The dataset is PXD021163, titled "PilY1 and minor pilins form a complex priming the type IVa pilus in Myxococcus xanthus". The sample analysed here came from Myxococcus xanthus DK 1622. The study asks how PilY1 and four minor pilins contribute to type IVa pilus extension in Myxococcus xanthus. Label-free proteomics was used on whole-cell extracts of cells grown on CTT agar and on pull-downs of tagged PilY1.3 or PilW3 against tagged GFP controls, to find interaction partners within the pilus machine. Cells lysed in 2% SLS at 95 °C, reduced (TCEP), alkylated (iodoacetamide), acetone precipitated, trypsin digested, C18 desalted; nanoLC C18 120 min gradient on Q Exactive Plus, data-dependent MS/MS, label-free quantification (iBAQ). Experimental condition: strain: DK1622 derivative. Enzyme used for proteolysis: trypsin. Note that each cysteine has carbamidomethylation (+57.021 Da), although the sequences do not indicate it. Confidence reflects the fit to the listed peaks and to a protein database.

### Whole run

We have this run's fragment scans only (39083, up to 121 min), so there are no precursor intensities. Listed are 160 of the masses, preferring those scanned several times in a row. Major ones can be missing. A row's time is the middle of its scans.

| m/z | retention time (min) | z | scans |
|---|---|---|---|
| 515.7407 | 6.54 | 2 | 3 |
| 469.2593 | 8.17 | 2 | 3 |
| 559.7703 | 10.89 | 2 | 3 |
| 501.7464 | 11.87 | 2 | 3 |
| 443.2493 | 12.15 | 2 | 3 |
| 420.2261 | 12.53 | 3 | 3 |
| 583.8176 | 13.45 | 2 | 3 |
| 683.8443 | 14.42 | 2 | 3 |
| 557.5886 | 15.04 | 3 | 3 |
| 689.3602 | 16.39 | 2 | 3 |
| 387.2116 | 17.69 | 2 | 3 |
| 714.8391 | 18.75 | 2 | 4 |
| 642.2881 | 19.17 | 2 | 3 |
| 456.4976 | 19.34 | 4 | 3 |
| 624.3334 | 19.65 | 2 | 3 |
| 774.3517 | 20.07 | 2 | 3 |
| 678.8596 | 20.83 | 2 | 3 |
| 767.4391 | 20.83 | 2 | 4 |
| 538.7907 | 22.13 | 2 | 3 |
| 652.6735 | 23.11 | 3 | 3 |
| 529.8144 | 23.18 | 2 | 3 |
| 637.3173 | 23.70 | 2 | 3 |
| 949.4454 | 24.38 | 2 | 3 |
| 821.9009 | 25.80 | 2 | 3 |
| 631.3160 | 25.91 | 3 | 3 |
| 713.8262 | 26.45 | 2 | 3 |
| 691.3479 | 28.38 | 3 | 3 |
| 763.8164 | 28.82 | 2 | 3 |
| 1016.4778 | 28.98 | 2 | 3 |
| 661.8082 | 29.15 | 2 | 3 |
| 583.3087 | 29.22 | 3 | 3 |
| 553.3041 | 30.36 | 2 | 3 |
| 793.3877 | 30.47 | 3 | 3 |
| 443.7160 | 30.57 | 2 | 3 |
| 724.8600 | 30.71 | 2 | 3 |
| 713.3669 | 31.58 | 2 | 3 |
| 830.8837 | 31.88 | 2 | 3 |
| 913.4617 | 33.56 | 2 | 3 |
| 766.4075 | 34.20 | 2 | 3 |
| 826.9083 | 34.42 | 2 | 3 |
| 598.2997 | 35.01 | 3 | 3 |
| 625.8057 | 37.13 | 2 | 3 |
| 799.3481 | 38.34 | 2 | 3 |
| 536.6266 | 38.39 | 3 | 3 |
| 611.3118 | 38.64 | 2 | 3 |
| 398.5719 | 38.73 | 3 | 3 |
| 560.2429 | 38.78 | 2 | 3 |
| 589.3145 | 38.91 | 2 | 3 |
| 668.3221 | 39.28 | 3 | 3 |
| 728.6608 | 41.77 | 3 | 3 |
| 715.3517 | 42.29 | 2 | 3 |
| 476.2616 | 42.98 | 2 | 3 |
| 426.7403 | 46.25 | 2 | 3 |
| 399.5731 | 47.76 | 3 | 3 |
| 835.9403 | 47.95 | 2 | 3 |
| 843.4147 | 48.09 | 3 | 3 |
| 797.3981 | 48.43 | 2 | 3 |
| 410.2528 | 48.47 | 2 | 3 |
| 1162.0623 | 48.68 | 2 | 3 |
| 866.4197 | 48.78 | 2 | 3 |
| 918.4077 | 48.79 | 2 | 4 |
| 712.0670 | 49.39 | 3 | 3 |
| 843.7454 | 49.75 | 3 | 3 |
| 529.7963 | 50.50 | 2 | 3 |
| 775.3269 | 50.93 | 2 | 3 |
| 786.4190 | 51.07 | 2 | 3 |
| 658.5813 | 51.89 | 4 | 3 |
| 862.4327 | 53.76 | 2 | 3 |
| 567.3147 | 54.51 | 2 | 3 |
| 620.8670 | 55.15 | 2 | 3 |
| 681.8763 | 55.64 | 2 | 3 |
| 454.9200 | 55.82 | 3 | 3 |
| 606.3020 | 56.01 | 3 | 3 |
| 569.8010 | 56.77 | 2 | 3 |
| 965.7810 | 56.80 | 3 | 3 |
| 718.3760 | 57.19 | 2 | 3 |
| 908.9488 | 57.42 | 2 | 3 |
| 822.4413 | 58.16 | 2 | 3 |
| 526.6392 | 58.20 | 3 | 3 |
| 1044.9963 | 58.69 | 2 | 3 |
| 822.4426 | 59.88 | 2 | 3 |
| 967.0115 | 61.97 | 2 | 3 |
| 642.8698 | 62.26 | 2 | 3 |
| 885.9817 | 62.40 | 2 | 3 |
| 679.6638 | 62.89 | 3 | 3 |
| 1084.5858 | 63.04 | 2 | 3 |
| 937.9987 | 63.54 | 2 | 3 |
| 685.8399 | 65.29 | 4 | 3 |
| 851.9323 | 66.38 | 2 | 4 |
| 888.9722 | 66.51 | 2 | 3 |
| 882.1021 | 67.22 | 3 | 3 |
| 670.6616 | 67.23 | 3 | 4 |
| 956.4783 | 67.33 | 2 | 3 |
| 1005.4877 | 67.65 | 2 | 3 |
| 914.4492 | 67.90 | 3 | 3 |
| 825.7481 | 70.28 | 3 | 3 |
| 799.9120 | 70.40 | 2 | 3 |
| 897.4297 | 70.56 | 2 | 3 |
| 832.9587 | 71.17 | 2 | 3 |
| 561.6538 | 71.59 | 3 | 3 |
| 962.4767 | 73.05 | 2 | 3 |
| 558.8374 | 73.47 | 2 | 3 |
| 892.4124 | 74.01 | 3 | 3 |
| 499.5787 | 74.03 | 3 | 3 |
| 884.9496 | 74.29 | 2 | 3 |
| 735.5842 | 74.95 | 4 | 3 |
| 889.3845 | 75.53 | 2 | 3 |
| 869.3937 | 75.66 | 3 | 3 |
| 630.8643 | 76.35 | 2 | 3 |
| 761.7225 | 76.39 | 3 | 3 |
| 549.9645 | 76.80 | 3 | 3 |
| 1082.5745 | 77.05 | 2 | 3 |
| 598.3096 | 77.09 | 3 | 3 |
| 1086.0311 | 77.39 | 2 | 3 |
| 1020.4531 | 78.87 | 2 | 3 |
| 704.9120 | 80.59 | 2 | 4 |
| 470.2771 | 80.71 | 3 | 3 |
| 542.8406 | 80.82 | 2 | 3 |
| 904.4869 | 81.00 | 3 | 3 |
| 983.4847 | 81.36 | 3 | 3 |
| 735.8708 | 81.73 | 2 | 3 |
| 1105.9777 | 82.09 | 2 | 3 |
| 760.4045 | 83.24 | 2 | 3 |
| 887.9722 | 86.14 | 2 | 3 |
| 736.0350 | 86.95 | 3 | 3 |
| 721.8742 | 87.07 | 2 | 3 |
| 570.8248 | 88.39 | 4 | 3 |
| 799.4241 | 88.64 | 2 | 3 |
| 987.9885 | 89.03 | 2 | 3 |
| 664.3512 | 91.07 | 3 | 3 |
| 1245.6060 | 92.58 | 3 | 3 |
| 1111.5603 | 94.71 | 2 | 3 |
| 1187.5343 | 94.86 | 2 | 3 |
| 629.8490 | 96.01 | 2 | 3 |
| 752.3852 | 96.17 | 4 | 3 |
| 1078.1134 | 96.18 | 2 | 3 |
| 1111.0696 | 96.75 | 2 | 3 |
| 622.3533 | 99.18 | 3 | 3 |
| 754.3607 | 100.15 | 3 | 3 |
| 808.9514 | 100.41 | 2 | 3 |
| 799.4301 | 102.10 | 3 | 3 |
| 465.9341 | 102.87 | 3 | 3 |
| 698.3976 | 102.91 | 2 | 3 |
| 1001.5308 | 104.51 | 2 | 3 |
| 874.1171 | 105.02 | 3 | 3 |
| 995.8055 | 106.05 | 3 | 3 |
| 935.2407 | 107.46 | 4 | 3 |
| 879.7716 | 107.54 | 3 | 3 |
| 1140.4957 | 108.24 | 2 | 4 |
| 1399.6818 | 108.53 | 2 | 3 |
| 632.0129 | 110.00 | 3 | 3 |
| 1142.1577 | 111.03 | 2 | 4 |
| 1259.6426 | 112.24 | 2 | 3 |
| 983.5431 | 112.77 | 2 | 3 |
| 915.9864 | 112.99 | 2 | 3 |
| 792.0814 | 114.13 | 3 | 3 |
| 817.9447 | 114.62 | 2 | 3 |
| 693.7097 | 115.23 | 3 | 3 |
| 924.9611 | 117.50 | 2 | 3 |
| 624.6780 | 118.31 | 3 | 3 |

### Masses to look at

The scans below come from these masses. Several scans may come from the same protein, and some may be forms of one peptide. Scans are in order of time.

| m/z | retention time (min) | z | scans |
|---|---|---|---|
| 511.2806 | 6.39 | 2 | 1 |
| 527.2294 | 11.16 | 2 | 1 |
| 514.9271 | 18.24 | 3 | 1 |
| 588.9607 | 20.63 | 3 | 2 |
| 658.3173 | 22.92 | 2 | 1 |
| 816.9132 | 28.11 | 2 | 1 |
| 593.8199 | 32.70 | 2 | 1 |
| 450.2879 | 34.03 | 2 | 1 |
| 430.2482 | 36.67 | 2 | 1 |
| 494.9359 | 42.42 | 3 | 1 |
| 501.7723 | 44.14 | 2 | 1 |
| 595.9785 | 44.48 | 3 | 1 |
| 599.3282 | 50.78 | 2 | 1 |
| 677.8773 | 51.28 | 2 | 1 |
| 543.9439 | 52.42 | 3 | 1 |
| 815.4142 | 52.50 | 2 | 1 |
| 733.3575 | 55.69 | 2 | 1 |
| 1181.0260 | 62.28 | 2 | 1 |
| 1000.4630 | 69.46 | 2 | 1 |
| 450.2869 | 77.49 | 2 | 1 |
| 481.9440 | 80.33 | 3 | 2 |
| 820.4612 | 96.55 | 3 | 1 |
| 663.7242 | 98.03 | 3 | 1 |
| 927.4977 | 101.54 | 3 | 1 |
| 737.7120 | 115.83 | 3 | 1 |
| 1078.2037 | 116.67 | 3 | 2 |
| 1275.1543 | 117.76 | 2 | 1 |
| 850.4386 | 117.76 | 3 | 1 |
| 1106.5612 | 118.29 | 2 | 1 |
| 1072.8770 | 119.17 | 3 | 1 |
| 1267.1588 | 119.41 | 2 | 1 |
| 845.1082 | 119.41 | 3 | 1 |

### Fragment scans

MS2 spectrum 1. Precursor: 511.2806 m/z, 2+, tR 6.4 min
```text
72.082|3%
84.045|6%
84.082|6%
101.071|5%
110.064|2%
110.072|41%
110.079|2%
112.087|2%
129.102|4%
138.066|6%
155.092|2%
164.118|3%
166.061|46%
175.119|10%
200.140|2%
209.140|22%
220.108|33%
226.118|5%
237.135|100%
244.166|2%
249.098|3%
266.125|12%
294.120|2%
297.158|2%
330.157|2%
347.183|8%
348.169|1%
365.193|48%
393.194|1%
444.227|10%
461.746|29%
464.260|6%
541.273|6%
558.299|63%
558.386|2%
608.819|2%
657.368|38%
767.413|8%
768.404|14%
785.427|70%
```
Interpreted peaks: Imm-V at 72.082, Imm-Q-17 at 84.045, Imm-Q at 101.071, Imm-H at 110.072, Imm-R-17 at 112.087, y1 at 175.119, a2 at 209.140, internal PQ at 226.118, b2 at 237.135, internal HQ at 266.125, internal PQA at 297.158, b3-18 at 347.183, b3-17 at 348.169, b3 at 365.193, y8^2 at 461.746, b4 at 464.260, y5-17 at 541.273, y5 at 558.299, y6 at 657.368, y7-18 at 767.413, y7-17 at 768.404, y7 at 785.427
Peptide call: VHQVPQASR
Confidence: firm
Other candidates: none
From: DNA gyrase subunit A (gyrA, Q1DE91)

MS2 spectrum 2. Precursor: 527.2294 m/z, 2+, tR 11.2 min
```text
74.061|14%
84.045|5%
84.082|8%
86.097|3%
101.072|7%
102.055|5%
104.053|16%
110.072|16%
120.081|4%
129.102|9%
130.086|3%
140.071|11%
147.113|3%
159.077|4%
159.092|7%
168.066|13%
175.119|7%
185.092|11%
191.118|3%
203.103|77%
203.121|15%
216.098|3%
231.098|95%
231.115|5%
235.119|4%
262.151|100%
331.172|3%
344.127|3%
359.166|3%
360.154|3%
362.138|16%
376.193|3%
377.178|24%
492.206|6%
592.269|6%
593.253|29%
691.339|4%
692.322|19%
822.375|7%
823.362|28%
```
Interpreted peaks: a1 at 74.061, Imm-E-18 at 84.045, Imm-E at 102.055, Imm-M at 104.053, y1 at 175.119, a2 at 203.103, internal MV-28 at 203.121, b2 at 231.098, internal MV at 231.115, y2 at 262.151, b3-18 at 344.127, y3-18 at 359.166, y3-17 at 360.154, b3 at 362.138, y3 at 377.178, y4 at 492.206, y5 at 593.253, y6 at 692.322, y7 at 823.362
Peptide call: TEMVTDN[Deamidated]SR
Confidence: firm
Other candidates: none
From: RND transporter, hydrophobe/amphiphile efflux-1 (HAE1) family (MXAN_2967, Q1D847)

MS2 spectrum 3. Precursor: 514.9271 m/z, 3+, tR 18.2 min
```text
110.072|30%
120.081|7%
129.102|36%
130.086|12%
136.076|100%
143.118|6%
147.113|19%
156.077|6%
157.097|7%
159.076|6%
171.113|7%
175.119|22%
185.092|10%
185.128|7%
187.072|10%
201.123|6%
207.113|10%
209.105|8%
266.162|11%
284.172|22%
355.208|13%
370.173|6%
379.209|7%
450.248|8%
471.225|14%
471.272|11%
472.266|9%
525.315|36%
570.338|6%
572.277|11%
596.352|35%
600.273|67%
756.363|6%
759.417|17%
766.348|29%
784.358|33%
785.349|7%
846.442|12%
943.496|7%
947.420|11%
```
Interpreted peaks: Imm-H at 110.072, y1-18 at 129.102, y1-17 at 130.086, Imm-Y at 136.076, internal GL-28 at 143.118, y1 at 147.113, internal PS-28 at 157.097, internal GL at 171.113, internal PS at 185.092, internal LA at 185.128, internal AH at 209.105, y2-18 at 266.162, y2 at 284.172, y3 at 355.208, internal GLAH at 379.209, y5 at 525.315, a5 at 572.277, y6 at 596.352, b5 at 600.273, a7 at 756.363, y7 at 759.417, b7-18 at 766.348, b7 at 784.358, y8 at 846.442, y9 at 943.496, b8 at 947.420
Peptide call: ARNEEPSYAGLAHK
Confidence: firm
Other candidates: none
From: DNA gyrase subunit A (gyrA, Q1DE91)

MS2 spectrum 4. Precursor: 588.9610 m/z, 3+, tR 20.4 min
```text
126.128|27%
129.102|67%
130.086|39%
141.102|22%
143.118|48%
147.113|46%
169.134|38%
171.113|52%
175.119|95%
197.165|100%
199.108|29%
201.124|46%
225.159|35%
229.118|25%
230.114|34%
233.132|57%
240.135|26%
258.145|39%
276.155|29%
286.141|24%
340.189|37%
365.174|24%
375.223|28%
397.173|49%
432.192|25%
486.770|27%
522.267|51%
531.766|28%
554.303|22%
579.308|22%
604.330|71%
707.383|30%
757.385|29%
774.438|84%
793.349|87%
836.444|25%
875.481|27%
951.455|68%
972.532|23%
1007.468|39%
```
Interpreted peaks: y1-18 at 129.102, y1-17 at 130.086, y1 at 147.113, internal SAA at 230.114, a2 at 233.132, y2-18 at 258.145, y2 at 276.155, y3 at 375.223, b7^2 at 397.173, y10^2 at 486.770, y6 at 604.330, y8 at 774.438, y9 at 875.481, y10 at 972.532
Peptide call: M[Oxidation]LSHHGNPTGISAAVEK
Confidence: good
Other candidates: none
From: RND transporter, hydrophobe/amphiphile efflux-1 (HAE1) family (MXAN_2967, Q1D847)

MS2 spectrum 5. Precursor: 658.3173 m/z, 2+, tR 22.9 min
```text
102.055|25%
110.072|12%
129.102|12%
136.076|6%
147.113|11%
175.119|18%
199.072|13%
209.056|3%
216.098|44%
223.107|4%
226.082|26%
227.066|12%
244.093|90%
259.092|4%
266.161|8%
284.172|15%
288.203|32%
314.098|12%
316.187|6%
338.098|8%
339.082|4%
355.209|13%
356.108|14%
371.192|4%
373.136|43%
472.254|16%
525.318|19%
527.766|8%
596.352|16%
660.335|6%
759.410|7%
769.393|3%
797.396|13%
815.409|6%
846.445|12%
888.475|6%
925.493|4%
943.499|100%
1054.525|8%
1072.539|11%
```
Against scan 3, the neutral mass is about 227.14 Da lighter. The peaks in common include that scan's y1, y2, y3, y5, y6, y7, y8 and y9. Shifted by that mass: that scan's b5 to 373.136 (b3 here).
Interpreted peaks: Imm-E at 102.055, Imm-H at 110.072, y1-18 at 129.102, Imm-Y at 136.076, y1 at 147.113, a2 at 216.098, b2-18 at 226.082, b2-17 at 227.066, b2 at 244.093, internal EE at 259.092, y2-18 at 266.161, y2 at 284.172, y3 at 355.209, b3-17 at 356.108, b3 at 373.136, y9^2 at 472.254, y5 at 525.318, y10-18^2 at 527.766, y6 at 596.352, y7 at 759.410, y8 at 846.445, y9-18 at 925.493, y9 at 943.499, y10-18 at 1054.525, y10 at 1072.539
Peptide call: NEEPSYAGLAHK
Confidence: firm
Other candidates: none
From: DNA gyrase subunit A (gyrA, Q1DE91)

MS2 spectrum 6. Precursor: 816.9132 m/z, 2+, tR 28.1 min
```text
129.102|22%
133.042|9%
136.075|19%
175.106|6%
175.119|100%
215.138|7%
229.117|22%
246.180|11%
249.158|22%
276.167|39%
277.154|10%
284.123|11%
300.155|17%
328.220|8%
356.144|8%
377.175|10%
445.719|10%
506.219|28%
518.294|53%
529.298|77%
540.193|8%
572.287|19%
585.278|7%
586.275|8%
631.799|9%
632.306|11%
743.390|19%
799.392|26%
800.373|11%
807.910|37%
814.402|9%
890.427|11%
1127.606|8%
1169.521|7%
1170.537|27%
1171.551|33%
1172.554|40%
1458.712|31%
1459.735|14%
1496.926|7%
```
Interpreted peaks: y1 at 175.119, internal LEG at 300.155, y3 at 377.175, y7^2 at 445.719, y4 at 506.219, y11^2 at 631.799, y11^2 13C at 632.306, b7 at 743.390, precursor-18^2 at 807.910, y7 at 890.427, b10 at 1127.606, b13 at 1458.712
Peptide call: KLEGISDIRDESDR
Confidence: good
Other candidates: none
From: DNA gyrase subunit A (gyrA, Q1DE91)

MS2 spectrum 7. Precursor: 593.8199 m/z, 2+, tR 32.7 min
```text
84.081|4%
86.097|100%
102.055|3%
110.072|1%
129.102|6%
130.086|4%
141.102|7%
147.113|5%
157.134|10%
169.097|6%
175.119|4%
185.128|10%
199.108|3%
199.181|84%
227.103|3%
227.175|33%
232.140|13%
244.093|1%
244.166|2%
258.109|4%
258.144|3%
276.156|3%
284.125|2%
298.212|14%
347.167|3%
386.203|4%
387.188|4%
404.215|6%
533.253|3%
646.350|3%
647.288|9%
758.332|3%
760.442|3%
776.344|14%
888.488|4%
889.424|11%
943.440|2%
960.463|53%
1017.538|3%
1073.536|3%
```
Interpreted peaks: Imm-K-17 at 84.081, Imm-L/I at 86.097, Imm-E at 102.055, y1-18 at 129.102, y1-17 at 130.086, y1 at 147.113, internal IA-28 at 157.134, internal IA at 185.128, a2 at 199.181, b2 at 227.175, internal EN at 244.093, internal EQ at 258.109, y2-18 at 258.144, y2 at 276.156, b3 at 298.212, y3-18 at 386.203, y3-17 at 387.188, y3 at 404.215, y4 at 533.253, y6-18 at 758.332, y6 at 776.344, y7 at 889.424, y8-17 at 943.440, y8 at 960.463, y9 at 1073.536
Peptide call: LIALENEQEK
Confidence: firm
Other candidates: none
From: DNA gyrase subunit A (gyrA, Q1DE91)

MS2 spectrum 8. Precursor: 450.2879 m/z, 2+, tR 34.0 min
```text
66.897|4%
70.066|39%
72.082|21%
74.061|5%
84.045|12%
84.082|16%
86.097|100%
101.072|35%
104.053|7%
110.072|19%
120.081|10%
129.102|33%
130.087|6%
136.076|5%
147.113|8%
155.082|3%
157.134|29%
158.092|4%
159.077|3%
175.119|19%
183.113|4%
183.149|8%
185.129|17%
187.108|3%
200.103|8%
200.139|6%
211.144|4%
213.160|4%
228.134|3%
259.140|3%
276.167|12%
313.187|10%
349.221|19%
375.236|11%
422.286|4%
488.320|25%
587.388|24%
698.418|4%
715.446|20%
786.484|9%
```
Interpreted peaks: Imm-V at 72.082, Imm-T at 74.061, Imm-Q-17 at 84.045, Imm-L/I at 86.097, Imm-Q at 101.072, a2 at 157.134, y1-17 at 158.092, y1 at 175.119, b2 at 185.129, internal AQ at 200.103, internal QV-28 at 200.139, internal VL at 213.160, internal QV at 228.134, y2-17 at 259.140, y2 at 276.167, b3 at 313.187, y6-18^2 at 349.221, y3 at 375.236, y4 at 488.320, y5 at 587.388, y6-17 at 698.418, y6 at 715.446, y7 at 786.484
Peptide call: LAQVLVTR
Confidence: firm
Other candidates: none
From: DNA gyrase subunit A (gyrA, Q1DE91)

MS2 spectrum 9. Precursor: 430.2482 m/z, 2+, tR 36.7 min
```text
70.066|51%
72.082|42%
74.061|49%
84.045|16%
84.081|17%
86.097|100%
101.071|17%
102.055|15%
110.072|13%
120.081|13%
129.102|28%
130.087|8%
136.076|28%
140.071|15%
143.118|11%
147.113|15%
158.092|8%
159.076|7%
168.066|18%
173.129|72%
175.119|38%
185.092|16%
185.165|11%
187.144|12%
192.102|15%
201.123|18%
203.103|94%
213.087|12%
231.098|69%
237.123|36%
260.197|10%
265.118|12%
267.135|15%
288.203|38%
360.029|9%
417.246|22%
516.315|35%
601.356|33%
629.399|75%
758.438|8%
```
Interpreted peaks: Imm-V at 72.082, a1 at 74.061, Imm-E-18 at 84.045, Imm-L/I at 86.097, Imm-E at 102.055, y1-17 at 158.092, y1 at 175.119, a2 at 203.103, b2-18 at 213.087, b2 at 231.098, y2 at 288.203, y3 at 417.246, y4 at 516.315, y5 at 629.399, y6 at 758.438
Peptide call: TELVEIR
Confidence: firm
Other candidates: none
From: DNA gyrase subunit A (gyrA, Q1DE91)

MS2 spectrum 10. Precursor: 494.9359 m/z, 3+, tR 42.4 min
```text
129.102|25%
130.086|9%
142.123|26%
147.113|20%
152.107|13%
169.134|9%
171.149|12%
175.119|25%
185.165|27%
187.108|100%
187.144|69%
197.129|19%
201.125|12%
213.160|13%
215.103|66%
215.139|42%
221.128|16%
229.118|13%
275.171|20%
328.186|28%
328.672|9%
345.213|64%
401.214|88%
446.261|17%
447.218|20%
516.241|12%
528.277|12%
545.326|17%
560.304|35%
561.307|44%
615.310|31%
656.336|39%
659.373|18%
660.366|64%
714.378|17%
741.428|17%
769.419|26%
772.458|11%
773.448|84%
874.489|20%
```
Interpreted peaks: y1 at 175.119, b5^2 at 328.672, y3 at 401.214, y4 at 516.241, b4 at 528.277, y5 at 615.310, b5 at 656.336, y6 at 714.378, a6 at 741.428, b6 at 769.419
Peptide call: EREIQIVVDPER
Confidence: firm
Other candidates: none
From: RND transporter, hydrophobe/amphiphile efflux-1 (HAE1) family (MXAN_2967, Q1D847)
Further peaks fit a co-eluting peptide: DVLVIGDGAK, 2+, precursor 493.78. Ions: y1 at 147.113, b2 at 215.103, y3 at 275.171, b3 at 328.186, y5 at 447.218, y6 at 560.304, y7 at 659.373, y8 at 772.458

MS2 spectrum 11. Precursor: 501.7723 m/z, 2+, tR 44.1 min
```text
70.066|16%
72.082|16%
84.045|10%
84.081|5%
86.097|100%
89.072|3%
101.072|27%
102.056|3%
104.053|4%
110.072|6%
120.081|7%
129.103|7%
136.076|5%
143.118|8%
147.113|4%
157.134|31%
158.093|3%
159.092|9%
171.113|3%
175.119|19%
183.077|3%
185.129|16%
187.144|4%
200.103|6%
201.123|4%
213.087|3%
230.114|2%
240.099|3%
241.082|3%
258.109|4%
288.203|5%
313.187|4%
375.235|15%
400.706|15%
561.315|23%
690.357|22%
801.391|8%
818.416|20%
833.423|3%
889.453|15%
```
Interpreted peaks: Imm-E-18 at 84.045, Imm-L/I at 86.097, Imm-Q at 101.072, Imm-E at 102.056, a2 at 157.134, y1-17 at 158.093, Imm-W at 159.092, y1 at 175.119, b2 at 185.129, internal AQ at 200.103, internal SL at 201.123, internal QE-28 at 230.114, internal QE-18 at 240.099, internal QE at 258.109, y2 at 288.203, b3 at 313.187, y3 at 375.235, y6-18^2 at 400.706, y4 at 561.315, y5 at 690.357, y6-17 at 801.391, y6 at 818.416, y7 at 889.453
Peptide call: LAQEWSLR
Confidence: firm
Other candidates: none
From: DNA gyrase subunit A (gyrA, Q1DE91)

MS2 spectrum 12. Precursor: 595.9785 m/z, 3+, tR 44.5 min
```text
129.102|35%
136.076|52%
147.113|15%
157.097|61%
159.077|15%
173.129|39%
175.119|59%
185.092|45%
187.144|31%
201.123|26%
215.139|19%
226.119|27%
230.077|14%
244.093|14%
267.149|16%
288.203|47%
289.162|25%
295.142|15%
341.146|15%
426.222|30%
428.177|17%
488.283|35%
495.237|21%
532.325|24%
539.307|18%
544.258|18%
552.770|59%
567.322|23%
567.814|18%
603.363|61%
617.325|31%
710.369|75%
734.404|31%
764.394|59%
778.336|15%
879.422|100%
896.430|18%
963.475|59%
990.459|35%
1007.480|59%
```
Interpreted peaks: Imm-Y at 136.076, y1 at 175.119, y2 at 289.162, y3 at 426.222, b4 at 532.325, y4 at 539.307, b5 at 603.363, y6 at 710.369, b6 at 734.404, b8 at 963.475
Peptide call: RVLYAMNDLGNLHNR
Confidence: firm
Other candidates: none
From: DNA gyrase subunit A (gyrA, Q1DE91)

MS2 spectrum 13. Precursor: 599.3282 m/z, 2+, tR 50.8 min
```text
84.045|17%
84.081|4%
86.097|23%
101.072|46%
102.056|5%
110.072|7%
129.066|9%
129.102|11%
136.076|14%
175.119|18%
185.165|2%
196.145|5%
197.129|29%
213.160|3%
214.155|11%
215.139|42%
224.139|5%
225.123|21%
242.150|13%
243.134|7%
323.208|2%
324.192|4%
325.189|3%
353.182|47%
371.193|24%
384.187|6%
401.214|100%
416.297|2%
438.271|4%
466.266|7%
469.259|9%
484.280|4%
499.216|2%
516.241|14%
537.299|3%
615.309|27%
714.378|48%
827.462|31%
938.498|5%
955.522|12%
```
Compared with scan 10, this peptide measures about 285.14 Da lighter. Shared peaks include that scan's y1, y3, y4, y5 and y6. Moved by the same mass: that scan's b4 to 243.134 (b2 here), b5 to 371.193 (b3 here), b6 to 484.280 (b4 here).
Interpreted peaks: Imm-E-18 at 84.045, Imm-L/I at 86.097, Imm-Q at 101.072, a1 at 102.056, y1 at 175.119, internal IV-28 at 185.165, internal IV at 213.160, internal IQ-28 at 214.155, a2 at 215.139, b2-18 at 225.123, internal IQ at 242.150, b2 at 243.134, b3-18 at 353.182, b3 at 371.193, y3-17 at 384.187, y3 at 401.214, b4-18 at 466.266, y8-18^2 at 469.259, b4 at 484.280, y4-17 at 499.216, y4 at 516.241, y5 at 615.309, y6 at 714.378, y7 at 827.462, y8-17 at 938.498, y8 at 955.522
Peptide call: EIQIVVDPER
Confidence: firm
Other candidates: none
From: RND transporter, hydrophobe/amphiphile efflux-1 (HAE1) family (MXAN_2967, Q1D847)

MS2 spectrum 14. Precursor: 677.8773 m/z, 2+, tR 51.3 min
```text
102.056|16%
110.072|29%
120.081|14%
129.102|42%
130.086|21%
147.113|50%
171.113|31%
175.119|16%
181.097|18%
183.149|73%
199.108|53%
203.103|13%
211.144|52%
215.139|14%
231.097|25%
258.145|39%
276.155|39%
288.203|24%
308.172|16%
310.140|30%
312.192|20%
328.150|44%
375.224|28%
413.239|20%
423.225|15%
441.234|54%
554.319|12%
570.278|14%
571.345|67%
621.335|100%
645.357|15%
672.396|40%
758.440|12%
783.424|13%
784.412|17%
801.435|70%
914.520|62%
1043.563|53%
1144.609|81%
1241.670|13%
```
Interpreted peaks: Imm-E at 102.056, y1-18 at 129.102, y1-17 at 130.086, y1 at 147.113, internal PT-28 at 171.113, internal PT-18 at 181.097, a2 at 183.149, internal PT at 199.108, internal TE-28 at 203.103, b2 at 211.144, internal TE at 231.097, y2-18 at 258.145, y2 at 276.155, internal PTE-18 at 310.140, b3 at 312.192, internal PTE at 328.150, y3 at 375.224, a4 at 413.239, b4-18 at 423.225, b4 at 441.234, b5 at 554.319, internal PTEIE at 570.278, y5 at 571.345, y11^2 at 621.335, y6 at 672.396, y7-18 at 783.424, b7 at 784.412, y7 at 801.435, y8 at 914.520, y9 at 1043.563, y10 at 1144.609, y11 at 1241.670
Peptide call: LPTEIETPVVEK
Confidence: firm
Other candidates: none
From: RND transporter, hydrophobe/amphiphile efflux-1 (HAE1) family (MXAN_2967, Q1D847)

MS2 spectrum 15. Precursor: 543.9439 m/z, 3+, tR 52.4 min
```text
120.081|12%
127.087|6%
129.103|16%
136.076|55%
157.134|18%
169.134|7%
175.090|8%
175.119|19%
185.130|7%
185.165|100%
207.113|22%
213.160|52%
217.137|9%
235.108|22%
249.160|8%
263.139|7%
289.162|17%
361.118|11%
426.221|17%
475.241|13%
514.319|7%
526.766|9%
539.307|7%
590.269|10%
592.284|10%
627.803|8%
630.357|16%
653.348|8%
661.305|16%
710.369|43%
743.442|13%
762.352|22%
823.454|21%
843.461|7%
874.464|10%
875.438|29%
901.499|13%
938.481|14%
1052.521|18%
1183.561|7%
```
Relative to scan 12, the neutral mass is about 156.10 Da lighter. Recurring here: that scan's y1, y2, y3, y4 and y6.
Interpreted peaks: Imm-Y at 136.076, y1 at 175.119, a2 at 185.165, internal YA-28 at 207.113, b2 at 213.160, internal YA at 235.108, y2 at 289.162, internal MND at 361.118, y3 at 426.221, y9^2 at 526.766, y4 at 539.307, y10^2 at 592.284, y11^2 at 627.803, y5 at 653.348, y6 at 710.369, y7 at 823.454, y8 at 938.481, y9 at 1052.521, y10 at 1183.561
Peptide call: VLYAMNDLGNLHNR
Confidence: firm
Other candidates: none
From: DNA gyrase subunit A (gyrA, Q1DE91)

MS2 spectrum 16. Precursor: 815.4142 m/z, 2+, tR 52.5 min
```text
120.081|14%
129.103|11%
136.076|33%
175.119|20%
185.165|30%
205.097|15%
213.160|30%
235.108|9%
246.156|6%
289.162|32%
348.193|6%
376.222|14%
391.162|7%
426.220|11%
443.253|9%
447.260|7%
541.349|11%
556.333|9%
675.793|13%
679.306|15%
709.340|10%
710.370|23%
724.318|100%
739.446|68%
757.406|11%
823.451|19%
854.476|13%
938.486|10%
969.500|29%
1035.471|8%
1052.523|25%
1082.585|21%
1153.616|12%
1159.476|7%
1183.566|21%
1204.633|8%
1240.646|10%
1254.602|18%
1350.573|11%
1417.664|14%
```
The same neutral mass as scan 15, at another charge and at about the same time. The peaks in common include that scan's y1, y2, y3, y6, y7, y8, y9 and y10.
Interpreted peaks: Imm-Y at 136.076, y1 at 175.119, a2 at 185.165, b2 at 213.160, internal YA at 235.108, y2 at 289.162, internal LYA at 348.193, b3 at 376.222, y3 at 426.220, b4 at 447.260, y12^2 at 709.340, y6 at 710.370, y7 at 823.451, y8 at 938.486, y9 at 1052.523, y10 at 1183.566, y11 at 1254.602, y12 at 1417.664
Peptide call: VLYAMNDLGNLHNR
Confidence: firm
Other candidates: none
From: DNA gyrase subunit A (gyrA, Q1DE91)

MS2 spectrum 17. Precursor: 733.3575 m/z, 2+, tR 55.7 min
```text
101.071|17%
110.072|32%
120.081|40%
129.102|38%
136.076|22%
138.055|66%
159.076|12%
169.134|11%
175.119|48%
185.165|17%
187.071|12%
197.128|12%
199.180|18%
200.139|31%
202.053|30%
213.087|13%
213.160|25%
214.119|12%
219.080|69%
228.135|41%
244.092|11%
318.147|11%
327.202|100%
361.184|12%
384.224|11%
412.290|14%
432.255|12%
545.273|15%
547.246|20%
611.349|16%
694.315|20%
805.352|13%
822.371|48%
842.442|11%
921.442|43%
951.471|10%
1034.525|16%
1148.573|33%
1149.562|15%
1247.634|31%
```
Interpreted peaks: Imm-Q at 101.071, Imm-F at 120.081, internal GE-28 at 159.076, y1 at 175.119, internal LV-28 at 185.165, internal GE at 187.071, internal NL-28 at 200.139, internal LV at 213.160, internal VN at 214.119, b2 at 219.080, internal NL at 228.135, internal GEG at 244.092, b3 at 318.147, internal VNL at 327.202, y3 at 361.184, b5 at 545.273, y5 at 547.246, y6 at 694.315, y7-17 at 805.352, y7 at 822.371, y8 at 921.442, y9 at 1034.525, y10 at 1148.573, y11 at 1247.634
Peptide call: AM[Oxidation]VNLVQFGEGER
Confidence: firm
Other candidates: none
From: DNA gyrase subunit A (gyrA, Q1DE91)

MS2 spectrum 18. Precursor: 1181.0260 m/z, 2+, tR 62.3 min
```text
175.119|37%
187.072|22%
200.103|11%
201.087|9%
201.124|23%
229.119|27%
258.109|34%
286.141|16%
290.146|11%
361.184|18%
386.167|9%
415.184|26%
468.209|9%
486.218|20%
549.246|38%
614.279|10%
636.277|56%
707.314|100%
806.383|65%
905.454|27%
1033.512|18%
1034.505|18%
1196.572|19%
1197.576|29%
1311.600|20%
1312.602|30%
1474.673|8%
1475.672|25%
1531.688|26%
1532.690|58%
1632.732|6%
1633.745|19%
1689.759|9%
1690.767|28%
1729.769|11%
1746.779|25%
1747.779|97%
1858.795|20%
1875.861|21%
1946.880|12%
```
Interpreted peaks: nothing assigned
Peptide call: none found

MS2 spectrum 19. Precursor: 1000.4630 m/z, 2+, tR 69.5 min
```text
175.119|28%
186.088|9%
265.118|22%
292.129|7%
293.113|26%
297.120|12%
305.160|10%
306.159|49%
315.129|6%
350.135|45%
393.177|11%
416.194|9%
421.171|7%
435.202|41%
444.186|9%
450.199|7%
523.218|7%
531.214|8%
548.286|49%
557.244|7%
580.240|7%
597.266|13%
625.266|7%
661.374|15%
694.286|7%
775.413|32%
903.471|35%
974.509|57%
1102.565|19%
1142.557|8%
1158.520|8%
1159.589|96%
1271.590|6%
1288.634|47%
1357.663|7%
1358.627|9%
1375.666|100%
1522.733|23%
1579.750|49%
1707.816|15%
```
Interpreted peaks: y1 at 175.119, internal GQ at 186.088, a2 at 265.118, internal GFS at 292.129, b2 at 293.113, internal EGQ-18 at 297.120, y2 at 306.159, internal EGQ at 315.129, b3 at 350.135, a4 at 393.177, b4 at 421.171, y3 at 435.202, y4 at 548.286, a6 at 597.266, b6 at 625.266, y5 at 661.374, b7-18 at 694.286, y6 at 775.413, y7 at 903.471, y8 at 974.509, y9 at 1102.565, y10-17 at 1142.557, y10 at 1159.589, y11 at 1288.634, y12-18 at 1357.663, y12-17 at 1358.627, y12 at 1375.666, y13 at 1522.733, y14 at 1579.750, y16 at 1707.816
Peptide call: YEGAGFSEGQAQNILEMR
Confidence: firm
Other candidates: none
From: DNA gyrase subunit A (gyrA, Q1DE91)

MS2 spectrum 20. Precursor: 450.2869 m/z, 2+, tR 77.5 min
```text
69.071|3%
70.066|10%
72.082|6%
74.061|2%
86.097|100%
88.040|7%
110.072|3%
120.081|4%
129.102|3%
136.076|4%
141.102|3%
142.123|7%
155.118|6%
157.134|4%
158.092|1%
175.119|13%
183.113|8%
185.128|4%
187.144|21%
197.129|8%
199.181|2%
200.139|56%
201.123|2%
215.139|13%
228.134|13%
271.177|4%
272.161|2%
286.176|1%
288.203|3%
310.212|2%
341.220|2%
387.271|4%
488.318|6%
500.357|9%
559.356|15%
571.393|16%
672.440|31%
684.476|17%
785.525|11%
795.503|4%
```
Interpreted peaks: Imm-L/I at 86.097, internal LA-28 at 157.134, y1-17 at 158.092, y1 at 175.119, internal SI-18 at 183.113, internal LA at 185.128, a2 at 200.139, internal SI at 201.123, b2 at 228.134, y2-17 at 271.177, internal LAS at 272.161, y2 at 288.203, b3 at 341.220, y4 at 488.318, y5 at 559.356, y6 at 672.440, y7 at 785.525
Peptide call: NILASILR
Confidence: firm
Other candidates: none
From: RND transporter, hydrophobe/amphiphile efflux-1 (HAE1) family (MXAN_2967, Q1D847)
Further peaks fit a co-eluting peptide: ITLALVLR, 2+, precursor 449.81. Ions: b2 at 215.139, y3 at 387.271, y4 at 500.357, y5 at 571.393, y6 at 684.476

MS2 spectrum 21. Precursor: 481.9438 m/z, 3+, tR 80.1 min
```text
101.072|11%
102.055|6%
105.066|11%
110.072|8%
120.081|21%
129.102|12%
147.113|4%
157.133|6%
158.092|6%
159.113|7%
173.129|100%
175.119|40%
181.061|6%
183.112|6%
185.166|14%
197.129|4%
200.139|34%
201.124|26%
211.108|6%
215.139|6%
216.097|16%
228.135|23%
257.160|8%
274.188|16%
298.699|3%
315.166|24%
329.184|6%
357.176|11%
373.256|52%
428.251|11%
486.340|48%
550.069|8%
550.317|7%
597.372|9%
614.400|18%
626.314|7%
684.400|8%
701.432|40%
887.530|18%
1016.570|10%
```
Interpreted peaks: Imm-Q at 101.072, Imm-E at 102.055, y1-17 at 158.092, a2 at 173.129, y1 at 175.119, b2-18 at 183.112, internal IN-28 at 200.139, b2 at 201.124, internal SQ at 216.097, internal IN at 228.135, y2-17 at 257.160, y2 at 274.188, b3 at 315.166, internal SQI at 329.184, internal NLE at 357.176, y3 at 373.256, b4 at 428.251, y4 at 486.340, y5-17 at 597.372, y5 at 614.400, b6-18 at 626.314, y6-17 at 684.400, y6 at 701.432, y8 at 887.530, y9 at 1016.570
Peptide call: SINLESVSQIVVR
Confidence: firm
Other candidates: none
From: RND transporter, hydrophobe/amphiphile efflux-1 (HAE1) family (MXAN_2967, Q1D847)

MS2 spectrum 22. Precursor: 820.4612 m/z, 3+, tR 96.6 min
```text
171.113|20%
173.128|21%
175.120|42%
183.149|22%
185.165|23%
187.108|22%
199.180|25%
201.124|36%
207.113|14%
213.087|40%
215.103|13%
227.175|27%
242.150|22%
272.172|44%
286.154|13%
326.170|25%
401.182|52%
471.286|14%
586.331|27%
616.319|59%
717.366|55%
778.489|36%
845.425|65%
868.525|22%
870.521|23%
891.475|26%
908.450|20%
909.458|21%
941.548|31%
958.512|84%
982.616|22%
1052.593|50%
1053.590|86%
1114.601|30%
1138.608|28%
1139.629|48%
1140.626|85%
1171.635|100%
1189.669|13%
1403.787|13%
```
Interpreted peaks: internal TV-28 at 173.128, y1 at 175.120, a2 at 199.180, internal TV at 201.124, b2 at 227.175, internal LQ at 242.150, b8^2 at 471.286, b10-18^2 at 586.331, y5 at 616.319, y6 at 717.366, b7 at 778.489, y7 at 845.425, b8 at 941.548, y8 at 958.512, y10 at 1114.601, y11 at 1171.635, b10 at 1189.669
Peptide call: LLRPALNYFTVGGVLQTPTGWR
Confidence: firm
Other candidates: none
From: PQQ enzyme repeat domain protein (MXAN_3729, Q1D609)

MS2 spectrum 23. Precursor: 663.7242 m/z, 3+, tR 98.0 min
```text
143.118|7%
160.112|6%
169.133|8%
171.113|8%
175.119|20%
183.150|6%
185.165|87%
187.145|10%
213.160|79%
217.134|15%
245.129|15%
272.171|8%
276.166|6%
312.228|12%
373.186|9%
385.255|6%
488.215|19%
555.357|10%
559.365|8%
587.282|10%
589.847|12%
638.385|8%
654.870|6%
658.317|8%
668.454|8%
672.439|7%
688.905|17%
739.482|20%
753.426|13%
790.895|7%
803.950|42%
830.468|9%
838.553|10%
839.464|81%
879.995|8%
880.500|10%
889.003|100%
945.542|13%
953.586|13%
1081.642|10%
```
Interpreted peaks: internal VA-28 at 143.118, internal VA at 171.113, y1 at 175.119, a2 at 185.165, b2 at 213.160, b3 at 312.228, y11^2 at 638.385, y6 at 672.439, y12^2 at 688.905, y13^2 at 753.426, y14^2 at 803.950, y15-18^2 at 830.468, y15^2 at 839.464, y16-18^2 at 879.995, y16-18^2 13C at 880.500, y16^2 at 889.003, y17^2 at 945.542
Peptide call: VLVATETGYRNILASILR
Confidence: firm
Other candidates: none
From: RND transporter, hydrophobe/amphiphile efflux-1 (HAE1) family (MXAN_2967, Q1D847)

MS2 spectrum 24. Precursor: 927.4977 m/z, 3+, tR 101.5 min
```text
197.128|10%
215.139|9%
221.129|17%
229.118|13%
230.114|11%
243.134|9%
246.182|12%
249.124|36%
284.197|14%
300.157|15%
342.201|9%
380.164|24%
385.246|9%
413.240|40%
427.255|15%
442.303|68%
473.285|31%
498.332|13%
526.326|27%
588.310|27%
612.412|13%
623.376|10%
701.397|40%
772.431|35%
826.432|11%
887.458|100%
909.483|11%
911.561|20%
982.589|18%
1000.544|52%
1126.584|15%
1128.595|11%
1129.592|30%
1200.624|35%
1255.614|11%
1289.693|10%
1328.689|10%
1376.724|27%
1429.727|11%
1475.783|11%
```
Interpreted peaks: internal TL-18 at 197.128, internal TL at 215.139, internal VE at 229.118, internal TQ at 230.114, internal EL at 243.134, b3 at 284.197, internal AVE at 300.157, internal VEL at 342.201, a4 at 385.246, b4 at 413.240, y4 at 473.285, a5 at 498.332, b5 at 526.326, y5 at 588.310, b6 at 623.376, y6 at 701.397, y7 at 772.431, y8 at 887.458, y9 at 1000.544, y10 at 1129.592, y11 at 1200.624, y12 at 1328.689, y13 at 1429.727
Peptide call: LAVELPIGSTLQETQAELDALDAQVR
Confidence: firm
Other candidates: none
From: RND transporter, hydrophobe/amphiphile efflux-1 (HAE1) family (MXAN_2967, Q1D847)

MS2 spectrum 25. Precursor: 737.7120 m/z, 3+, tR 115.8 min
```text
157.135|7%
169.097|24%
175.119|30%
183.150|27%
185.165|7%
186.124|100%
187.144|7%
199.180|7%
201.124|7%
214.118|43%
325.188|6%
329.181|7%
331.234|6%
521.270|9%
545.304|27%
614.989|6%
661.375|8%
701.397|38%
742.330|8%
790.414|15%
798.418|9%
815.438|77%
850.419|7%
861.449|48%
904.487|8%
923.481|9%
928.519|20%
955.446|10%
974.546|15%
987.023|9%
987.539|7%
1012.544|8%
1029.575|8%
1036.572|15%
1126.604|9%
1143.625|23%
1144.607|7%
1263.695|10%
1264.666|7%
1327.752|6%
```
Interpreted peaks: y1 at 175.119, a2 at 186.124, b2 at 214.118, internal LNT at 329.181, y4 at 545.304, y6 at 701.397, y7-17 at 798.418, y7 at 815.438, y8 at 928.519, b9 at 955.446, y9-17 at 1012.544, y9 at 1029.575, y10-17 at 1126.604, y10 at 1143.625, y12 at 1327.752
Peptide call: NVSDPLEEALNTLNGVEQLR
Confidence: firm
Other candidates: none
From: RND transporter, hydrophobe/amphiphile efflux-1 (HAE1) family (MXAN_2967, Q1D847)

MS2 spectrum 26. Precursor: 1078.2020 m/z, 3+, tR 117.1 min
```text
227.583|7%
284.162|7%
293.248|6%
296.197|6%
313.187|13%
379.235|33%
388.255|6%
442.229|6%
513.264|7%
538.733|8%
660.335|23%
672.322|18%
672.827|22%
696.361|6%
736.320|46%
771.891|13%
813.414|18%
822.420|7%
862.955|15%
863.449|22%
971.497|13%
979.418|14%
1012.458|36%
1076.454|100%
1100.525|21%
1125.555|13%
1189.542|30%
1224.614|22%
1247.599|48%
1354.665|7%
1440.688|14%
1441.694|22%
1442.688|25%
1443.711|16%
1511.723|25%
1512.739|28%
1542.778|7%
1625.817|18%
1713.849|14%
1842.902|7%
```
Interpreted peaks: internal PVV at 296.197, b5 at 513.264, y10^2 at 538.733, b6 at 660.335, y6-64 at 672.322, y6 at 736.320, b9 at 971.497, y9 at 979.418, y10-64 at 1012.458, y10 at 1076.454, b10 at 1100.525, y11 at 1189.542, y12-64 at 1224.614, b11 at 1247.599, b13 at 1443.711, b14 at 1542.778, b15-18 at 1625.817
Peptide call: IGVDQFPDVEFPVVTVTTVLPGADPESM[Oxidation]EK
Confidence: good
Other candidates: none
From: RND transporter, hydrophobe/amphiphile efflux-1 (HAE1) family (MXAN_2967, Q1D847)

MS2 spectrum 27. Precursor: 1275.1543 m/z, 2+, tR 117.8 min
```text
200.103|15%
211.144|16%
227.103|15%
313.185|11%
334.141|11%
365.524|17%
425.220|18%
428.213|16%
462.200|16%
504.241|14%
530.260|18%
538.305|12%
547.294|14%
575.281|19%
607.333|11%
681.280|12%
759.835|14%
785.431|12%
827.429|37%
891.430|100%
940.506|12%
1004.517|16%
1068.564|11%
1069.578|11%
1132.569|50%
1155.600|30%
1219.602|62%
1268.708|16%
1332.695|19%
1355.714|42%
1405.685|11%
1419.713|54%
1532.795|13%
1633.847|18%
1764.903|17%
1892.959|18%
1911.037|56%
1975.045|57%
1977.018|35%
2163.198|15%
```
Interpreted peaks: internal GAA at 200.103, internal PI at 211.144, internal IGAA at 313.185, b5 at 504.241, b6 at 575.281, y5 at 681.280, b8 at 785.431, y7-64 at 827.429, y7 at 891.430, y8-64 at 940.506, y8 at 1004.517, y10-64 at 1068.564, y10 at 1132.569, y11-64 at 1155.600, y11 at 1219.602, y12 at 1332.695, y13-64 at 1355.714, y13 at 1419.713, y14 at 1532.795, y15 at 1633.847, y16 at 1764.903, y18-64 at 1911.037, y18 at 1975.045
Peptide call: FDIGAAPIMTLSLSGALPIEEM[Oxidation]TR
Confidence: firm
Other candidates: none
From: RND transporter, hydrophobe/amphiphile efflux-1 (HAE1) family (MXAN_2967, Q1D847)

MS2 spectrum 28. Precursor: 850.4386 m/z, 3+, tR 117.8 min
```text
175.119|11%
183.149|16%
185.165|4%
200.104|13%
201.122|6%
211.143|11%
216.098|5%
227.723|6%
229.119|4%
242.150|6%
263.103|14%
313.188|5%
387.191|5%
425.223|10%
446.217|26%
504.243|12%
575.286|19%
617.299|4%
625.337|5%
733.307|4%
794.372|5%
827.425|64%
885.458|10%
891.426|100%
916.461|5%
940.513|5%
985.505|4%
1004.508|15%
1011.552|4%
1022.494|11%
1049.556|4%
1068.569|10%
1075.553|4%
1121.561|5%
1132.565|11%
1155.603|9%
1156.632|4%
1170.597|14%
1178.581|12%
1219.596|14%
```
The same neutral mass as scan 27, at another charge and at about the same time. Shared peaks include that scan's b5, b6, y7, y8, y10 and y11.
Interpreted peaks: y1 at 175.119, internal PI-28 at 183.149, internal GAA at 200.104, internal LS at 201.122, internal PI at 211.143, internal SGA at 216.098, internal DI at 229.119, internal IGA at 242.150, b2 at 263.103, internal IGAA at 313.188, y7^2 at 446.217, b5 at 504.243, b6 at 575.286, y6 at 794.372, y7-64 at 827.425, y7 at 891.426, b9 at 916.461, y8-64 at 940.513, y8 at 1004.508, y9-64 at 1011.552, y10-64 at 1068.569, y9 at 1075.553, y10 at 1132.565, y11-64 at 1155.603, y11 at 1219.596
Peptide call: FDIGAAPIMTLSLSGALPIEEM[Oxidation]TR
Confidence: good
Other candidates: none
From: RND transporter, hydrophobe/amphiphile efflux-1 (HAE1) family (MXAN_2967, Q1D847)

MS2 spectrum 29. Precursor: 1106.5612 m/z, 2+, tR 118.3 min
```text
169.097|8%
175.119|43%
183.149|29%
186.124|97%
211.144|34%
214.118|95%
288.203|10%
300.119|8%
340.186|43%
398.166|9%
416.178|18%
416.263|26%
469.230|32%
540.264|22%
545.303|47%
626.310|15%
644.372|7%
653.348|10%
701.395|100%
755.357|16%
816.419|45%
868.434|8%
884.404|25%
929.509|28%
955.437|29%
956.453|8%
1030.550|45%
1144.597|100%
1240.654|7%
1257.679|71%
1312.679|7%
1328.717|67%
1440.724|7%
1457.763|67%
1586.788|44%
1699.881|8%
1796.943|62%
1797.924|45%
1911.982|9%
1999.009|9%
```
Relative to scan 25, the neutral mass is about 0.99 Da heavier. The peaks in common include scan 25's b2, b9, y1, y4 and y6. Moved by the same mass: scan 25's y7 to 816.419, y8 to 929.509, y9 to 1030.550, y10 to 1144.597, y12 to 1328.717.
Interpreted peaks: y1 at 175.119, internal PL-28 at 183.149, a2 at 186.124, internal PL at 211.144, b2 at 214.118, y2 at 288.203, internal SDP at 300.119, internal PLE at 340.186, b4-18 at 398.166, b4 at 416.178, y3 at 416.263, internal PLEE at 469.230, internal PLEEA at 540.264, y4 at 545.303, b6 at 626.310, y5 at 644.372, internal PLEEAL at 653.348, y6 at 701.395, b7 at 755.357, y7 at 816.419, b8 at 884.404, y8 at 929.509, b9 at 955.437, y9 at 1030.550, y10 at 1144.597, y11-17 at 1240.654, y11 at 1257.679, y12 at 1328.717, y13-17 at 1440.724, y13 at 1457.763, y14 at 1586.788, y15 at 1699.881, y16 at 1796.943, y17 at 1911.982, y18 at 1999.009
Peptide call: NVSDPLEEALNTLN[Deamidated]GVEQLR
Confidence: firm
Other candidates: none
From: RND transporter, hydrophobe/amphiphile efflux-1 (HAE1) family (MXAN_2967, Q1D847)

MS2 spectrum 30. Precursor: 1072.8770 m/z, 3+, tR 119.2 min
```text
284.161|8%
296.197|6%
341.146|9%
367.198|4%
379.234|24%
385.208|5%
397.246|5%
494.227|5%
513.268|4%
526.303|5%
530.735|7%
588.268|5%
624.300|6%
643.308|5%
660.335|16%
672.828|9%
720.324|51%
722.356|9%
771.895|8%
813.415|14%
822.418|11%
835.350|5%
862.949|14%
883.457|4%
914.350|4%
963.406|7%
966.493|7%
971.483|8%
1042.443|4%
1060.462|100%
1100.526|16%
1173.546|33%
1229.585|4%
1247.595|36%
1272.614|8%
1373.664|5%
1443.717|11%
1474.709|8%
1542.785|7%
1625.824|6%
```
Against scan 26, this peptide measures about 15.98 Da lighter. Recurring here: scan 26's b5, b6, b9, b10, b11, b13 and b14. Shifted by that mass, divided by the ion's charge: that scan's y10 to 1060.462, y10^2 to 530.735, y11 to 1173.546.
Interpreted peaks: internal PVV at 296.197, internal PGAD at 341.146, b4-18 at 367.198, b4 at 385.208, internal PVVT at 397.246, y4 at 494.227, b5 at 513.268, y10^2 at 530.735, internal PDVEF at 588.268, b6-17 at 643.308, b6 at 660.335, y6 at 720.324, y7 at 835.350, y9 at 963.406, b9 at 971.483, y10-18 at 1042.443, y10 at 1060.462, b10 at 1100.526, y11 at 1173.546, b11-18 at 1229.585, b11 at 1247.595, y12 at 1272.614, y13 at 1373.664, b13 at 1443.717, y14 at 1474.709, b14 at 1542.785, b15-18 at 1625.824
Peptide call: IGVDQFPDVEFPVVTVTTVLPGADPESMEK
Confidence: firm
Other candidates: none
From: RND transporter, hydrophobe/amphiphile efflux-1 (HAE1) family (MXAN_2967, Q1D847)

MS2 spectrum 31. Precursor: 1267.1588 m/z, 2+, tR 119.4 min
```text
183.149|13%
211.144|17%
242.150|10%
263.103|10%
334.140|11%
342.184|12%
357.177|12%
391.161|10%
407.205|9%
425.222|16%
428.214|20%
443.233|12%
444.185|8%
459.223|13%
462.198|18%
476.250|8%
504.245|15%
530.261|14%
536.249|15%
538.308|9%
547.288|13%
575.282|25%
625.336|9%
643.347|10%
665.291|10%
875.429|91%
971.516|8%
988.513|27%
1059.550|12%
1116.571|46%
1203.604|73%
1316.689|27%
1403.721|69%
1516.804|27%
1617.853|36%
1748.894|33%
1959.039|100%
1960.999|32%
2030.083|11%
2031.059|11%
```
Compared with scan 28, the neutral mass is about 15.99 Da lighter. The peaks in common include scan 28's b2, b5 and b6. Shifted by that mass: scan 28's y7 to 875.429, y8 to 988.513, y9 to 1059.550, y10 to 1116.571, y11 to 1203.604.
Interpreted peaks: internal PI-28 at 183.149, internal PI at 211.144, internal IGA at 242.150, b2 at 263.103, internal PIM at 342.184, internal DIGA at 357.177, y3 at 407.205, internal PIMT at 443.233, a5 at 476.250, b5 at 504.245, y4 at 536.249, a6 at 547.288, b6 at 575.282, internal PIMTLS at 643.347, y5 at 665.291, y7 at 875.429, y8 at 988.513, y9 at 1059.550, y10 at 1116.571, y11 at 1203.604, y12 at 1316.689, y13 at 1403.721, y14 at 1516.804, y15 at 1617.853, y16 at 1748.894, y18 at 1959.039, y19 at 2030.083
Peptide call: FDIGAAPIMTLSLSGALPIEEMTR
Confidence: firm
Other candidates: none
From: RND transporter, hydrophobe/amphiphile efflux-1 (HAE1) family (MXAN_2967, Q1D847)

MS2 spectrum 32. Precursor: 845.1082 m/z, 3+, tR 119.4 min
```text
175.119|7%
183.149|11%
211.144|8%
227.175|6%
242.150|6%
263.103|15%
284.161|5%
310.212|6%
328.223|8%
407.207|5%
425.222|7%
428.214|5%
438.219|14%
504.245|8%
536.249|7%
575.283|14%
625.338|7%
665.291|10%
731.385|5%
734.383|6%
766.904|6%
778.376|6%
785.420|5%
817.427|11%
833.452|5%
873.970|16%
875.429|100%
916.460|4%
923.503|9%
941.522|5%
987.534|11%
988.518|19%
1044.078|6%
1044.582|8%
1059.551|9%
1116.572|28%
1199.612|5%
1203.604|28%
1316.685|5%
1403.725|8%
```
Same neutral mass as scan 31, in a different charge state and at about the same time. The peaks in common include scan 31's y5, y7, y8, y9, y10, y11, y12 and y13.
Interpreted peaks: y1 at 175.119, internal PI-28 at 183.149, internal PI at 211.144, internal IGA at 242.150, b2 at 263.103, y3 at 407.207, y7^2 at 438.219, b5 at 504.245, y4 at 536.249, b6 at 575.283, y5 at 665.291, y6 at 778.376, b8 at 785.420, y7 at 875.429, b9 at 916.460, y8 at 988.518, y9 at 1059.551, y10 at 1116.572, b12-18 at 1199.612, y11 at 1203.604, y12 at 1316.685, y13 at 1403.725
Peptide call: FDIGAAPIMTLSLSGALPIEEMTR
Confidence: firm
Other candidates: none
From: RND transporter, hydrophobe/amphiphile efflux-1 (HAE1) family (MXAN_2967, Q1D847)

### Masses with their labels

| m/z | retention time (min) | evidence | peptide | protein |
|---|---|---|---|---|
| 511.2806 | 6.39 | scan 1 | VHQVPQASR | gyrA |
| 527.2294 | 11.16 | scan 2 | TEMVTDN[Deamidated]SR | RND transporter, hydrophobe/amphiphile efflux-1 (HAE1) family (Q1D847) |
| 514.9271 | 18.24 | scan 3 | ARNEEPSYAGLAHK | gyrA |
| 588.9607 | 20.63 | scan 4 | M[Oxidation]LSHHGNPTGISAAVEK | RND transporter, hydrophobe/amphiphile efflux-1 (HAE1) family (Q1D847) |
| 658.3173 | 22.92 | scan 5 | NEEPSYAGLAHK | gyrA |
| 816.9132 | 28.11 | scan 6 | KLEGISDIRDESDR | gyrA |
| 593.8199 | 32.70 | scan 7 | LIALENEQEK | gyrA |
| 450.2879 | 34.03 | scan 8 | LAQVLVTR | gyrA |
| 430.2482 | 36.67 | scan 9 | TELVEIR | gyrA |
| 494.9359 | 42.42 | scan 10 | EREIQIVVDPER | RND transporter, hydrophobe/amphiphile efflux-1 (HAE1) family (Q1D847) |
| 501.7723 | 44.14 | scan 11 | LAQEWSLR | gyrA |
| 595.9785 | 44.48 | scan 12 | RVLYAMNDLGNLHNR | gyrA |
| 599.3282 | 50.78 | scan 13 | EIQIVVDPER | RND transporter, hydrophobe/amphiphile efflux-1 (HAE1) family (Q1D847) |
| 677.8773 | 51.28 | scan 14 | LPTEIETPVVEK | RND transporter, hydrophobe/amphiphile efflux-1 (HAE1) family (Q1D847) |
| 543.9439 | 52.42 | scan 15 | VLYAMNDLGNLHNR | gyrA |
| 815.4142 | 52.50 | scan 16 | VLYAMNDLGNLHNR | gyrA |
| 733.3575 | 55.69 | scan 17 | AM[Oxidation]VNLVQFGEGER | gyrA |
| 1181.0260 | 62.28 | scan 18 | no label | - |
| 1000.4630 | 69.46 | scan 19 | YEGAGFSEGQAQNILEMR | gyrA |
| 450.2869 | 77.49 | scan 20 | NILASILR | RND transporter, hydrophobe/amphiphile efflux-1 (HAE1) family (Q1D847) |
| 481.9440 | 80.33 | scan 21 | SINLESVSQIVVR | RND transporter, hydrophobe/amphiphile efflux-1 (HAE1) family (Q1D847) |
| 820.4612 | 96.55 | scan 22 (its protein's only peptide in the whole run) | LLRPALNYFTVGGVLQTPTGWR | PQQ enzyme repeat domain protein (Q1D609) (rests on one peptide) |
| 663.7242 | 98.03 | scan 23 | VLVATETGYRNILASILR | RND transporter, hydrophobe/amphiphile efflux-1 (HAE1) family (Q1D847) |
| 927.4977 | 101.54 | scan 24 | LAVELPIGSTLQETQAELDALDAQVR | RND transporter, hydrophobe/amphiphile efflux-1 (HAE1) family (Q1D847) |
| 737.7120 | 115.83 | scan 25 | NVSDPLEEALNTLNGVEQLR | RND transporter, hydrophobe/amphiphile efflux-1 (HAE1) family (Q1D847) |
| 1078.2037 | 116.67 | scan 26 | IGVDQFPDVEFPVVTVTTVLPGADPESM[Oxidation]EK | RND transporter, hydrophobe/amphiphile efflux-1 (HAE1) family (Q1D847) |
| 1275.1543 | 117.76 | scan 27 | FDIGAAPIMTLSLSGALPIEEM[Oxidation]TR | RND transporter, hydrophobe/amphiphile efflux-1 (HAE1) family (Q1D847) |
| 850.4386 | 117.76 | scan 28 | FDIGAAPIMTLSLSGALPIEEM[Oxidation]TR | RND transporter, hydrophobe/amphiphile efflux-1 (HAE1) family (Q1D847) |
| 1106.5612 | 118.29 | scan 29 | NVSDPLEEALNTLN[Deamidated]GVEQLR | RND transporter, hydrophobe/amphiphile efflux-1 (HAE1) family (Q1D847) |
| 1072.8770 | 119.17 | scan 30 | IGVDQFPDVEFPVVTVTTVLPGADPESMEK | RND transporter, hydrophobe/amphiphile efflux-1 (HAE1) family (Q1D847) |
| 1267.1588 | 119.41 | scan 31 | FDIGAAPIMTLSLSGALPIEEMTR | RND transporter, hydrophobe/amphiphile efflux-1 (HAE1) family (Q1D847) |
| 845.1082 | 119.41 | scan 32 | FDIGAAPIMTLSLSGALPIEEMTR | RND transporter, hydrophobe/amphiphile efflux-1 (HAE1) family (Q1D847) |

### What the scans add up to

- Scans 1, 3, 5, 6, 7, 8, 9, 11, 12, 15, 16, 17 and 19: 12 peptides of DNA gyrase subunit A (gyrA, Q1DE91). These scans cover residues 63-77, 108-115, 301-314, 462-493, 535-541, 635-643, 649-669 and 855-864 of its 942 residues.
- Scans 2, 4, 10, 13, 14, 20, 21, 23, 24, 25, 26, 27, 28, 29, 30, 31 and 32: 12 peptides of RND transporter, hydrophobe/amphiphile efflux-1 (HAE1) family (MXAN_2967, Q1D847). These scans cover residues 30-92, 117-152, 178-189, 313-321, 485-519 and 557-582 of its 1046 residues.